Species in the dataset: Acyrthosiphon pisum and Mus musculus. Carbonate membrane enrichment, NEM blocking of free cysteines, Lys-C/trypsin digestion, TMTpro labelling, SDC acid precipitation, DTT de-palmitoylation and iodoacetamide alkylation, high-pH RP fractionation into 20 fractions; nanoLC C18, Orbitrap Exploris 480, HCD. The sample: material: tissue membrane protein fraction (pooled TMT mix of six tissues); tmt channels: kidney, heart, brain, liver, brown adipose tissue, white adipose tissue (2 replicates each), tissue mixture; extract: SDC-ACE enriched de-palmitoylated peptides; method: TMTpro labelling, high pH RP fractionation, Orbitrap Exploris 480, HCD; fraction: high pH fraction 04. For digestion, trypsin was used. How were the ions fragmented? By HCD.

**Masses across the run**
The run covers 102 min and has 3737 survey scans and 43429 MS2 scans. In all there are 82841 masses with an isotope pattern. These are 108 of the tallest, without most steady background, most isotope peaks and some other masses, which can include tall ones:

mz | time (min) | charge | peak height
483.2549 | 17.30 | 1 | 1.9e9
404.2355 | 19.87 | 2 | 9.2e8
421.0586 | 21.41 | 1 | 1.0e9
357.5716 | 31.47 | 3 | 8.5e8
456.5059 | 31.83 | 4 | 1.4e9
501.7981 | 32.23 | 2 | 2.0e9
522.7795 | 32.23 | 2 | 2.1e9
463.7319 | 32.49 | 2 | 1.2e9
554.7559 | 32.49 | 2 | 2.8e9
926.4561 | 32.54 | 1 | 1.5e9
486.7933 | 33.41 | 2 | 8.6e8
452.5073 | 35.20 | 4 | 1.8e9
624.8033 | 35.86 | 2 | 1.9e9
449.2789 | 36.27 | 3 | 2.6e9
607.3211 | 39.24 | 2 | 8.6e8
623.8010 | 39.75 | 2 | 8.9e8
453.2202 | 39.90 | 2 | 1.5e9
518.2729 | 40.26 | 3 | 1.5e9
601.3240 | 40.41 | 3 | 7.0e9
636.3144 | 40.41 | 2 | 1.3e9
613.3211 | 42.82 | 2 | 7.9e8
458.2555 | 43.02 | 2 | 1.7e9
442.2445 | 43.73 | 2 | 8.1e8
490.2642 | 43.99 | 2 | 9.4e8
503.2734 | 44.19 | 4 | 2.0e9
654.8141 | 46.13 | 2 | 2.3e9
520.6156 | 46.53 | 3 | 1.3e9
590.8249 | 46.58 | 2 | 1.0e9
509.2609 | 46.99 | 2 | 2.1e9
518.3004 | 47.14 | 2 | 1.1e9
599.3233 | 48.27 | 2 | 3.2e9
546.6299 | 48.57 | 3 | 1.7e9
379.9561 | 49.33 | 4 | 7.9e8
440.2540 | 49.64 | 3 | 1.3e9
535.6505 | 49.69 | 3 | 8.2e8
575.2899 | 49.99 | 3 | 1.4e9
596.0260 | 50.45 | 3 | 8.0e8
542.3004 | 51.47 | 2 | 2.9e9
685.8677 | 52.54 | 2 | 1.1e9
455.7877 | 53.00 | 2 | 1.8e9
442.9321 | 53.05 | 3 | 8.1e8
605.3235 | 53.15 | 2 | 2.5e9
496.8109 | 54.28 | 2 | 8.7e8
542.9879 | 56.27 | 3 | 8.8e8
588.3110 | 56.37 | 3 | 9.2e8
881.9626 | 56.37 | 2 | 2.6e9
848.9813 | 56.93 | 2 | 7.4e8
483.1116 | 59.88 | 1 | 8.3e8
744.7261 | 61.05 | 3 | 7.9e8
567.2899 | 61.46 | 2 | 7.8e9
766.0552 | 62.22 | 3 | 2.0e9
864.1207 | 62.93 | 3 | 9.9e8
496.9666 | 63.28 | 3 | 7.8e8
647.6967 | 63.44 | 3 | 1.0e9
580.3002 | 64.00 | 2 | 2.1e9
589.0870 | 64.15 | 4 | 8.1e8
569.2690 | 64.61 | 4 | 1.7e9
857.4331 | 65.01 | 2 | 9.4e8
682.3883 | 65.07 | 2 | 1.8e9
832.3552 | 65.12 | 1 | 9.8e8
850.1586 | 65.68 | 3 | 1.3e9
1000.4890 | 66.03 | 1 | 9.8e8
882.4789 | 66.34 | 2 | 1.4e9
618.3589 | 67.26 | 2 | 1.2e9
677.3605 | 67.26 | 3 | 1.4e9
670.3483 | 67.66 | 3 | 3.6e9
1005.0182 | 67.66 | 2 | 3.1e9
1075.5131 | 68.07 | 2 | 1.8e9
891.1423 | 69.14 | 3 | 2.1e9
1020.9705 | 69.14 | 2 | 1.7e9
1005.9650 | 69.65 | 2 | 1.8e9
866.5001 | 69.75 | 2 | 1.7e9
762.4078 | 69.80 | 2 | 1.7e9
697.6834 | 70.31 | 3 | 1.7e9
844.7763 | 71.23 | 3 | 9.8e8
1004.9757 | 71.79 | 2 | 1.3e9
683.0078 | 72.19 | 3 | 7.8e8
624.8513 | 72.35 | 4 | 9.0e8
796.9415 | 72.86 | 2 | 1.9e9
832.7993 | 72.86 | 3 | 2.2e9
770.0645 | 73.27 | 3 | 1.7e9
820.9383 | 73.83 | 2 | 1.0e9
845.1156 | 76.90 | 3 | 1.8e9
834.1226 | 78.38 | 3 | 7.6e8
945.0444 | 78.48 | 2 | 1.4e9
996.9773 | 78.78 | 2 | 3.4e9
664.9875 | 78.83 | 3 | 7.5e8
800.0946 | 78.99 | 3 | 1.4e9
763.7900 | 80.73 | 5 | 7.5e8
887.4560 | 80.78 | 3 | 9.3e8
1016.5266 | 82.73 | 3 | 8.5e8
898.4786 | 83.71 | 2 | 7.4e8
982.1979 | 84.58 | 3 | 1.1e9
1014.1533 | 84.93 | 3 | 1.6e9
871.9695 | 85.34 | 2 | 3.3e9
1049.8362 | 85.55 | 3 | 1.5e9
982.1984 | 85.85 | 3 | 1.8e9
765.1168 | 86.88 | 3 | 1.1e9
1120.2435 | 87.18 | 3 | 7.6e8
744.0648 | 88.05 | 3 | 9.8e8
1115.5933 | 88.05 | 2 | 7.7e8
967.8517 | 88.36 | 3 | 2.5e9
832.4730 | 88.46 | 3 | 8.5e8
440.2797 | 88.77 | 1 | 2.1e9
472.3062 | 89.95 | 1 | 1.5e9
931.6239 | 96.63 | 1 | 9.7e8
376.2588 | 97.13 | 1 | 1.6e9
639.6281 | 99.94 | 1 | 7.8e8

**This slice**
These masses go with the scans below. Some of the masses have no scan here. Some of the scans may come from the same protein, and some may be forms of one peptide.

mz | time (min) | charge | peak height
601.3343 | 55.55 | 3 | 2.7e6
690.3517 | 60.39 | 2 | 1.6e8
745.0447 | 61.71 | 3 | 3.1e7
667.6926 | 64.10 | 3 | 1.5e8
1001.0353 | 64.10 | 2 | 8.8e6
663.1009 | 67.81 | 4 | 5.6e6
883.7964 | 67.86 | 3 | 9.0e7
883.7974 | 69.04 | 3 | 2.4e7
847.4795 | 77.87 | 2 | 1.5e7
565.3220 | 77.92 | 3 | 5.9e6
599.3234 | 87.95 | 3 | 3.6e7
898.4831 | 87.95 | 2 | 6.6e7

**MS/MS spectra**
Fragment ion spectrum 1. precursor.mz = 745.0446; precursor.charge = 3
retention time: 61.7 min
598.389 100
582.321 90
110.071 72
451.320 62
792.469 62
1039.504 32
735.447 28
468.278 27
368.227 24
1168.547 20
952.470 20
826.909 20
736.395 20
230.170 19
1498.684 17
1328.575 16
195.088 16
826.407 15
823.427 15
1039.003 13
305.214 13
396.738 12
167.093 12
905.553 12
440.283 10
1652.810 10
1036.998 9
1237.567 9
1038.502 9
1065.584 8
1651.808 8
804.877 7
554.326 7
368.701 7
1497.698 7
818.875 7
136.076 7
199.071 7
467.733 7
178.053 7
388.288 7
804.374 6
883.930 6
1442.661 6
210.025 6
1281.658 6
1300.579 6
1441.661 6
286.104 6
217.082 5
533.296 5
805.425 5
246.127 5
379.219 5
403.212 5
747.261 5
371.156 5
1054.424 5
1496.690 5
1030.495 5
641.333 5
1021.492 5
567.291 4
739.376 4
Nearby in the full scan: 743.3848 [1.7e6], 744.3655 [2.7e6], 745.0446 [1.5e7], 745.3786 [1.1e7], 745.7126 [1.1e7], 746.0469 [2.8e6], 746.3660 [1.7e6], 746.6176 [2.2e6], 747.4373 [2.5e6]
Candidate peptides:
* [+304.2071]-YNPGSESEC[+57.0215]IGHFK[+304.2071] - 99%
Source protein: DnaJ heat shock protein family (Hsp40) member C13 (Dnajc13, D4AFX7)
Marked peaks: imm H at 110.071, imm Y at 136.076, int(GH-CO) at 167.093, int(GH) at 195.088, int(SE-H2O) at 199.071, int(SE) at 217.082, intact tag at 305.214, y3++ at 368.227, int(PGSE) at 371.156, y4++ at 396.738, a1+ at 440.283, y1+ at 451.320, b1+ at 468.278, y6++ at 533.296, a2+ at 554.326, b2+ at 582.321, y2+ at 598.389, y8++ at 641.333, y3+ at 735.447, b4+ at 736.395, prec-NH3+++ at 739.376, y4+ at 792.469, b5+ at 823.427, y12++ at 826.407, y12++ isotope at 826.909, y5+ at 905.553, b6+ at 952.470, b7-H2O+ at 1021.492, b7+ at 1039.504, y6+ at 1065.584, b8+ at 1168.547, y8+ at 1281.658, a9+ at 1300.579, b9+ at 1328.575, b10+ at 1441.661, b10+ isotope at 1442.661, b11+ at 1498.684, y12+ at 1651.808, y12+ isotope at 1652.810

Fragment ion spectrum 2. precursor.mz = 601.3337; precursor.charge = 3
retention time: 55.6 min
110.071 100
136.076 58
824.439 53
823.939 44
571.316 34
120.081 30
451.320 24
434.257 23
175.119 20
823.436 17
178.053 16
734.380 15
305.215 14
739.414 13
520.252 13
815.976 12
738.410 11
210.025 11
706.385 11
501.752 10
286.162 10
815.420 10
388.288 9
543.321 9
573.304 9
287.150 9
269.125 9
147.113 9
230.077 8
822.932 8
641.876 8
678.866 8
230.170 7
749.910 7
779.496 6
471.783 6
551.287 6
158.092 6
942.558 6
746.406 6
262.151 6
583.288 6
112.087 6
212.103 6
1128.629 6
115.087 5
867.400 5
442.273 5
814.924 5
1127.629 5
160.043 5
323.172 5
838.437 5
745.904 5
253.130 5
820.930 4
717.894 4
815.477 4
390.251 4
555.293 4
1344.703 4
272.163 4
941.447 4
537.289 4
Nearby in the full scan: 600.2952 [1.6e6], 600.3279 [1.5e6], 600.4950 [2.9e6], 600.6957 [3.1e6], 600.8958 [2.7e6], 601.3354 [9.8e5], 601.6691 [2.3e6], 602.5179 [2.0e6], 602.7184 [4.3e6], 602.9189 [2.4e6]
Candidate peptides:
* FRTDFAEGK[+304.2071]ITGR - 70%
* other - 30%
Source protein: DnaJ heat shock protein family (Hsp40) member C13 (Dnajc13, D4AFX7), if the peptide is right
Marked peaks: imm R-NH3 at 112.087, imm F at 120.081, y1-NH3+ at 158.092, y1+ at 175.119, b2-NH3+ at 287.150, intact tag at 305.215, b4+ at 520.252, y9++ at 641.876, b9++ at 678.866, y11++ at 749.910, b7+ at 867.400

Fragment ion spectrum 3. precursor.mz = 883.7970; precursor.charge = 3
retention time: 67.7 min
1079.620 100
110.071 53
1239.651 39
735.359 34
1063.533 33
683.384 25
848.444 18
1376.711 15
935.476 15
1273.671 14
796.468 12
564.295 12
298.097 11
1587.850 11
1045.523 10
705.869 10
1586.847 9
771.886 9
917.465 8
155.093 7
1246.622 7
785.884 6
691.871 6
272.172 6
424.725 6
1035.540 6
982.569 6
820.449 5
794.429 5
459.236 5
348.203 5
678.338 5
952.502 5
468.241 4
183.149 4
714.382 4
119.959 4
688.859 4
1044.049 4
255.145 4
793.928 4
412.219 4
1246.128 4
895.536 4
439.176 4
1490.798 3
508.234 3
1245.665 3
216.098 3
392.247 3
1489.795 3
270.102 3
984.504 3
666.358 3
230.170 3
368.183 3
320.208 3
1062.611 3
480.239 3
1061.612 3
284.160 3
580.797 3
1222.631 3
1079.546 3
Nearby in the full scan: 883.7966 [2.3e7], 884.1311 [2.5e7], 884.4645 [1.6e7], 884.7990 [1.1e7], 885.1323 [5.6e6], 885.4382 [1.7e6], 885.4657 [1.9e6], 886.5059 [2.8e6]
Candidate peptides:
* [+304.2071]-SGDGGGLSQPLHC[+57.0215]PSVLPSVQPR - 99%
Source protein: Amine oxidase [copper-containing] 3 (Aoc3, O70423)
Marked peaks: imm H at 110.071, int(SQ) at 216.098, y2-NH3+ at 255.145, int(HC[+57.0215]-CO) at 270.102, y2+ at 272.172, int(PSV) at 284.160, int(HC[+57.0215]) at 298.097, int(PLH) at 348.203, b1+ at 392.247, int(PSVQ) at 412.219, int(PLHC[+57.0215]) at 508.234, b3+ at 564.295, y6-NH3+ at 666.358, b5+ at 678.338, y6+ at 683.384, y12++ at 688.859, b12++ at 705.869, b6+ at 735.359, b13++ at 785.884, y14++ at 793.928, y14++ isotope at 794.429, y7+ at 796.468, a7+ at 820.449, b7+ at 848.444, y8+ at 895.536, b8-H2O+ at 917.465, b8+ at 935.476, y9+ at 982.569, a9+ at 1035.540, b9-H2O+ at 1045.523, y10-H2O+ at 1061.612, y10-H2O+ isotope at 1062.611, b9+ at 1063.533, y10+ at 1079.620, y11-NH3+ at 1222.631, y11+ at 1239.651, b11+ at 1273.671, y12+ at 1376.711, y13+ at 1489.795, y13+ isotope at 1490.798, y14+ at 1586.847, y14+ isotope at 1587.850

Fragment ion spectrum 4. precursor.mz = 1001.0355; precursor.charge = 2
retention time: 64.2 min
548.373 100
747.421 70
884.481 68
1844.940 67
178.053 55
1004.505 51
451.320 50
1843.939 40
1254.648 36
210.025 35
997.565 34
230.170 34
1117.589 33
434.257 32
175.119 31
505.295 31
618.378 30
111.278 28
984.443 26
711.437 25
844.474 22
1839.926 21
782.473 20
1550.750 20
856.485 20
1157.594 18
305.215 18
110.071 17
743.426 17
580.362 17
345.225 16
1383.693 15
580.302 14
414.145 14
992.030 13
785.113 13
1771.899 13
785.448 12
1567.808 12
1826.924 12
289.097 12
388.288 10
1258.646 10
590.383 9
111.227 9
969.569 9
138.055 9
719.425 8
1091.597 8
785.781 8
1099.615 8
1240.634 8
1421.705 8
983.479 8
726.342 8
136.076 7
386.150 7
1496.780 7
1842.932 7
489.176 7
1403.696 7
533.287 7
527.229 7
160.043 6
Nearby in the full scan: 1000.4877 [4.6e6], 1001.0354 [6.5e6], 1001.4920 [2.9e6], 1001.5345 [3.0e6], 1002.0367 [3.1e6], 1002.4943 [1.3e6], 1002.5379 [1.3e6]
Candidate peptides:
* [+304.2071]-EALEHLC[+57.0215]TYEK[+304.2071] - 99%
Source protein: N-alpha-acetyltransferase 15, NatA auxiliary subunit (Naa15, Q80UM3)
Marked peaks: imm H at 110.071, imm Y at 136.076, intact tag at 305.215, b1+ at 434.257, y1+ at 451.320, b2+ at 505.295, y2+ at 580.362, a3+ at 590.383, b3+ at 618.378, a4+ at 719.425, y3+ at 743.426, b4+ at 747.421, y4+ at 844.474, a5+ at 856.485, b5+ at 884.481, a6+ at 969.569, prec-H2O++ at 992.030, b6+ at 997.565, y5+ at 1004.505, y6+ at 1117.589, b7+ at 1157.594, b8-H2O+ at 1240.634, y7+ at 1254.648, b8+ at 1258.646, y8+ at 1383.693, b9-H2O+ at 1403.696, b9+ at 1421.705, y9+ at 1496.780, b10+ at 1550.750, y10+ at 1567.808

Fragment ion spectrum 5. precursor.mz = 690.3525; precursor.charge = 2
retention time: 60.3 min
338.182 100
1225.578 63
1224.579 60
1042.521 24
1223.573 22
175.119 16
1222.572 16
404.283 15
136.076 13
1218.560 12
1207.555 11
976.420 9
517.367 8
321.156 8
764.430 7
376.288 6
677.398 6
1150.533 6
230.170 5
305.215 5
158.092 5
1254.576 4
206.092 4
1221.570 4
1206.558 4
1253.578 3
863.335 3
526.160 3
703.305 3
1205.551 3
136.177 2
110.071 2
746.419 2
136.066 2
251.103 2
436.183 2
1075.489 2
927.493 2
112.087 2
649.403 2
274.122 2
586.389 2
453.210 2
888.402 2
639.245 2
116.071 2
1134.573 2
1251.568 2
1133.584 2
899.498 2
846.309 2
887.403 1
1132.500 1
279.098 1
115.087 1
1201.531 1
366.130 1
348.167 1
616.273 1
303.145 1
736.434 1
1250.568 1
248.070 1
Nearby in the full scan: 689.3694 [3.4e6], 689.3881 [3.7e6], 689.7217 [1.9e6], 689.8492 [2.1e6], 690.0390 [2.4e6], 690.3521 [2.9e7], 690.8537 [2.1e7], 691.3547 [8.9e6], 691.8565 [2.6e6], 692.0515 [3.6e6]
Candidate peptides:
* [+304.2071]-VLC[+57.0215]SYDYR - 99%
Source protein: DnaJ heat shock protein family (Hsp40) member C13 (Dnajc13, D4AFX7)
Marked peaks: imm R-NH3 at 112.087, imm Y at 136.076, y1-NH3+ at 158.092, y1+ at 175.119, int(C[+57.0215]S) at 248.070, int(SY) at 251.103, int(LC[+57.0215]) at 274.122, int(YD) at 279.098, intact tag at 305.215, y2-NH3+ at 321.156, y2+ at 338.182, int(SYD) at 366.130, a1+ at 376.288, b1+ at 404.283, y3-NH3+ at 436.183, y3+ at 453.210, b2+ at 517.367, int(C[+57.0215]SYD) at 526.160, y4+ at 616.273, a3+ at 649.403, b3+ at 677.398, y5+ at 703.305, a4+ at 736.434, b4-H2O+ at 746.419, b4+ at 764.430, y6-NH3+ at 846.309, y6+ at 863.335, a5+ at 899.498, b5+ at 927.493, y7+ at 976.420, b6+ at 1042.521

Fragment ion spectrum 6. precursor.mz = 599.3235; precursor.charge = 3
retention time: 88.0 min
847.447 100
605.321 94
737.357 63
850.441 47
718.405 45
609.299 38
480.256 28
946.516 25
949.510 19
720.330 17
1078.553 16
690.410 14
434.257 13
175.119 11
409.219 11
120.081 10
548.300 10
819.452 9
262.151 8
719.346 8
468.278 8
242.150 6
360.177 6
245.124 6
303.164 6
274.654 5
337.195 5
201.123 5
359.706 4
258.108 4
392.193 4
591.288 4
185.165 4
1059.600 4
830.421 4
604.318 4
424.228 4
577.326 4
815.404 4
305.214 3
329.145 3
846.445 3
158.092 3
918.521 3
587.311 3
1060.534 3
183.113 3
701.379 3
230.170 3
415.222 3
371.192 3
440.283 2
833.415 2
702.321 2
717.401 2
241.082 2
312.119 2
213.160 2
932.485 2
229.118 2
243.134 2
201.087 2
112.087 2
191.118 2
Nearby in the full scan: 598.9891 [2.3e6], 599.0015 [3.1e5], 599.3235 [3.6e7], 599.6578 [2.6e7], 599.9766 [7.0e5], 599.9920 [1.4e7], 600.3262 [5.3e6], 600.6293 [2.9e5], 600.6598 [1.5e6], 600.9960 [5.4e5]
Candidate peptides:
* [+304.2071]-ENGLEVLQEAFSR - 99%
Source protein: DnaJ heat shock protein family (Hsp40) member C13 (Dnajc13, D4AFX7)
Marked peaks: imm R-NH3 at 112.087, imm F at 120.081, y1-NH3+ at 158.092, y1+ at 175.119, int(VL-CO) at 185.165, int(EA) at 201.087, int(EV-CO) at 201.123, int(VL) at 213.160, int(EV) at 229.118, int(LQ) at 242.150, int(LE) at 243.134, y2-NH3+ at 245.124, int(QE) at 258.108, y2+ at 262.151, intact tag at 305.214, int(QEA) at 329.145, y6-H2O++ at 360.177, int(LQE) at 371.192, y3-NH3+ at 392.193, y3+ at 409.219, b1+ at 434.257, y4+ at 480.256, b2+ at 548.300, a3+ at 577.326, b3-H2O+ at 587.311, y5-H2O+ at 591.288, b3+ at 605.321, y5+ at 609.299, a4+ at 690.410, b4-NH3+ at 701.379, b4+ at 718.405, y6-H2O+ at 719.346, y6-NH3+ at 720.330, y6+ at 737.357, a5+ at 819.452, b5-NH3+ at 830.421, y7-NH3+ at 833.415, b5+ at 847.447, y7+ at 850.441, a6+ at 918.521, y8-NH3+ at 932.485, b6+ at 946.516, y8+ at 949.510, b7+ at 1059.600, y9-H2O+ at 1060.534, y9+ at 1078.553

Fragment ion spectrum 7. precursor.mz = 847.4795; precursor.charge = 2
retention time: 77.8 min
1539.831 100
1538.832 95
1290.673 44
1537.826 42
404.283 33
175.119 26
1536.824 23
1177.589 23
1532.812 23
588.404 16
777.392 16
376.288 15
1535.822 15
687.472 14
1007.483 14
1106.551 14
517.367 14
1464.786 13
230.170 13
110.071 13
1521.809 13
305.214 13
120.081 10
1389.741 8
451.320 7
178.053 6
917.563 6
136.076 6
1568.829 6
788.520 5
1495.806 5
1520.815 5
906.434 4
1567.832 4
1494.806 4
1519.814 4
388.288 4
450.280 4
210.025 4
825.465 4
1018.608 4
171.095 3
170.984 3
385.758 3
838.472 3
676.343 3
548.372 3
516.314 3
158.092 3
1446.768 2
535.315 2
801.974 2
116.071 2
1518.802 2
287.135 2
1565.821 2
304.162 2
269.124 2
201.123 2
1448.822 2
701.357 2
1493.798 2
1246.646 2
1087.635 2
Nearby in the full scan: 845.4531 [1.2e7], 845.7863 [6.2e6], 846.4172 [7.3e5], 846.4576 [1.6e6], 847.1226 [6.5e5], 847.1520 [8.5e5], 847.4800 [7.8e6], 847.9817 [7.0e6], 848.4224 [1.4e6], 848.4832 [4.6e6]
Candidate peptides:
* [+304.2071]-VLAVTETC[+57.0215]LVER - 99%
Source protein: DnaJ heat shock protein family (Hsp40) member C13 (Dnajc13, D4AFX7)
Marked peaks: y1-NH3+ at 158.092, y1+ at 175.119, y2-NH3+ at 287.135, y2+ at 304.162, intact tag at 305.214, a1+ at 376.288, b1+ at 404.283, y4+ at 516.314, b2+ at 517.367, b3+ at 588.404, y5+ at 676.343, b4+ at 687.472, y6+ at 777.392, b5+ at 788.520, prec-H2O++ at 838.472, y7+ at 906.434, b6+ at 917.563, y8+ at 1007.483, b7+ at 1018.608, y9+ at 1106.551, y10+ at 1177.589, y11+ at 1290.673

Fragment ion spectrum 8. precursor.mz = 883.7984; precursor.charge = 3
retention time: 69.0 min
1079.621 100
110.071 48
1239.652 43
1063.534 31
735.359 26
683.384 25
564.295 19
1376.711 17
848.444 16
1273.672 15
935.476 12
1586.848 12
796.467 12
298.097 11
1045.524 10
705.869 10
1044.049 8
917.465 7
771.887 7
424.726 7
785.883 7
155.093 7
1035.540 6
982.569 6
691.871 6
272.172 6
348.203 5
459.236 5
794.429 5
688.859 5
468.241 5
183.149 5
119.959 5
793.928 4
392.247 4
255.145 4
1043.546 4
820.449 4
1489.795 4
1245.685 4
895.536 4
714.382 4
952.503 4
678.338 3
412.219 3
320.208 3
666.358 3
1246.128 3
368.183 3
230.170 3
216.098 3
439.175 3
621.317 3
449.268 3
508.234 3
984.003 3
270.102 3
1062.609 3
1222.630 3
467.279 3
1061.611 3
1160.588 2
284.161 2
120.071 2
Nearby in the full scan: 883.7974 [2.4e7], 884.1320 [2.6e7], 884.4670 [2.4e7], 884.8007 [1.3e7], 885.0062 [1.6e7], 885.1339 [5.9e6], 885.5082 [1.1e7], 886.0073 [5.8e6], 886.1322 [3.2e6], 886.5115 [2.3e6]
The same precursor as scan 3. Shared peaks include scan 3's y9+, y10+, y11+, y12+, y12++, y13+, y14+ and y14++.
Candidate peptides:
* [+304.2071]-SGDGGGLSQPLHC[+57.0215]PSVLPSVQPR - 99%
Source protein: Amine oxidase [copper-containing] 3 (Aoc3, O70423)
Marked peaks: imm H at 110.071, int(SQ) at 216.098, y2-NH3+ at 255.145, int(HC[+57.0215]-CO) at 270.102, y2+ at 272.172, int(PSV) at 284.161, int(HC[+57.0215]) at 298.097, int(PLH) at 348.203, b1+ at 392.247, int(PSVQ) at 412.219, b2+ at 449.268, int(PLHC[+57.0215]) at 508.234, b3+ at 564.295, b4+ at 621.317, y6-NH3+ at 666.358, b5+ at 678.338, y6+ at 683.384, y12++ at 688.859, b12++ at 705.869, b6+ at 735.359, b13++ at 785.883, y14++ at 793.928, y14++ isotope at 794.429, y7+ at 796.467, a7+ at 820.449, b7+ at 848.444, y8+ at 895.536, b8-H2O+ at 917.465, b8+ at 935.476, y9+ at 982.569, b17++ at 984.003, a9+ at 1035.540, y20++ at 1043.546, y20++ isotope at 1044.049, b9-H2O+ at 1045.524, y10-H2O+ at 1061.611, y10-H2O+ isotope at 1062.609, b9+ at 1063.534, y10+ at 1079.621, b10+ at 1160.588, y11-NH3+ at 1222.630, y11+ at 1239.652, b11+ at 1273.672, y12+ at 1376.711, y13+ at 1489.795, y14+ at 1586.848

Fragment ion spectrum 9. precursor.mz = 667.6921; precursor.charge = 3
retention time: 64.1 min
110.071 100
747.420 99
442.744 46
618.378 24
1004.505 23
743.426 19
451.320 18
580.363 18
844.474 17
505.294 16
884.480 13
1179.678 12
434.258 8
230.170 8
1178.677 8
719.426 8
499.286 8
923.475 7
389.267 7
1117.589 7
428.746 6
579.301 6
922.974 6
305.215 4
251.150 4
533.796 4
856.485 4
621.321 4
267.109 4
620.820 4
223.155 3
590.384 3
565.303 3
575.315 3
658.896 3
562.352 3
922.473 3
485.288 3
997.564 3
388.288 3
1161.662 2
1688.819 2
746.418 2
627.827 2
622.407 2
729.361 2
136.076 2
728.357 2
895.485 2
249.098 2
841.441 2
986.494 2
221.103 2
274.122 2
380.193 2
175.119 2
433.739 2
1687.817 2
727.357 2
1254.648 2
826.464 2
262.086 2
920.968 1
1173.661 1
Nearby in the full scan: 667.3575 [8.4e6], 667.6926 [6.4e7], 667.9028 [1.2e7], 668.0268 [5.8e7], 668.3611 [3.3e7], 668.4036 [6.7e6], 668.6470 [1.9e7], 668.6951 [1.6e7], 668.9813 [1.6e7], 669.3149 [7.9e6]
Same neutral mass as scan 4, in a different charge state and at about the same time. Shared peaks include scan 4's b6+, y1+, y2+, y3+, y4+, y5+, y6+ and y7+.
Candidate peptides:
* [+304.2071]-EALEHLC[+57.0215]TYEK[+304.2071] - 99%
Source protein: N-alpha-acetyltransferase 15, NatA auxiliary subunit (Naa15, Q80UM3)
Marked peaks: imm H at 110.071, imm Y at 136.076, int(HL-CO) at 223.155, int(EH-H2O) at 249.098, int(HL) at 251.150, int(C[+57.0215]T) at 262.086, int(EH) at 267.109, int(LC[+57.0215]) at 274.122, intact tag at 305.215, int(LEH) at 380.193, b5-H2O++ at 433.739, b1+ at 434.258, b5++ at 442.744, y1+ at 451.320, b6++ at 499.286, b2+ at 505.294, y2-H2O+ at 562.352, b7++ at 579.301, y2+ at 580.363, a3+ at 590.384, b3+ at 618.378, b8-H2O++ at 620.820, b8-H2O++ isotope at 621.321, y7++ at 627.827, a4+ at 719.426, y3+ at 743.426, b4+ at 747.420, y4-H2O+ at 826.464, y4+ at 844.474, a5+ at 856.485, b5+ at 884.480, y5-H2O+ at 986.494, b6+ at 997.564, y5+ at 1004.505, y6+ at 1117.589, y7+ at 1254.648

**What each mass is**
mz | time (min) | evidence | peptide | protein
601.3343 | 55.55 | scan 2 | FRTDFAEGK[+304.2071]ITGR (uncertain) | Dnajc13, if the peptide is right
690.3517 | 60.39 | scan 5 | [+304.2071]-VLC[+57.0215]SYDYR | Dnajc13
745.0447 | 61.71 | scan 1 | [+304.2071]-YNPGSESEC[+57.0215]IGHFK[+304.2071] | Dnajc13
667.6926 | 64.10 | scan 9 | [+304.2071]-EALEHLC[+57.0215]TYEK[+304.2071] | Naa15
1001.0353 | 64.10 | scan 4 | [+304.2071]-EALEHLC[+57.0215]TYEK[+304.2071] | Naa15
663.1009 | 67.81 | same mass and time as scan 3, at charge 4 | [+304.2071]-SGDGGGLSQPLHC[+57.0215]PSVLPSVQPR | Aoc3
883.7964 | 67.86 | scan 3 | [+304.2071]-SGDGGGLSQPLHC[+57.0215]PSVLPSVQPR | Aoc3
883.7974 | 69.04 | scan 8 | [+304.2071]-SGDGGGLSQPLHC[+57.0215]PSVLPSVQPR | Aoc3
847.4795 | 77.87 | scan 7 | [+304.2071]-VLAVTETC[+57.0215]LVER | Dnajc13
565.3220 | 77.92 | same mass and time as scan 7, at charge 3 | [+304.2071]-VLAVTETC[+57.0215]LVER | Dnajc13
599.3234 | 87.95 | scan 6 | [+304.2071]-ENGLEVLQEAFSR | Dnajc13
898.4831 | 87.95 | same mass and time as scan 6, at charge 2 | [+304.2071]-ENGLEVLQEAFSR | Dnajc13

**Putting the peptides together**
- Scans 1, 5, 6 and 7: 4 peptides of DnaJ heat shock protein family (Hsp40) member C13 (Dnajc13, D4AFX7). These scans cover residues 147-154, 254-265, 1448-1460 and 1767-1780 of its 2248 residues. Scan 2 may belong here too.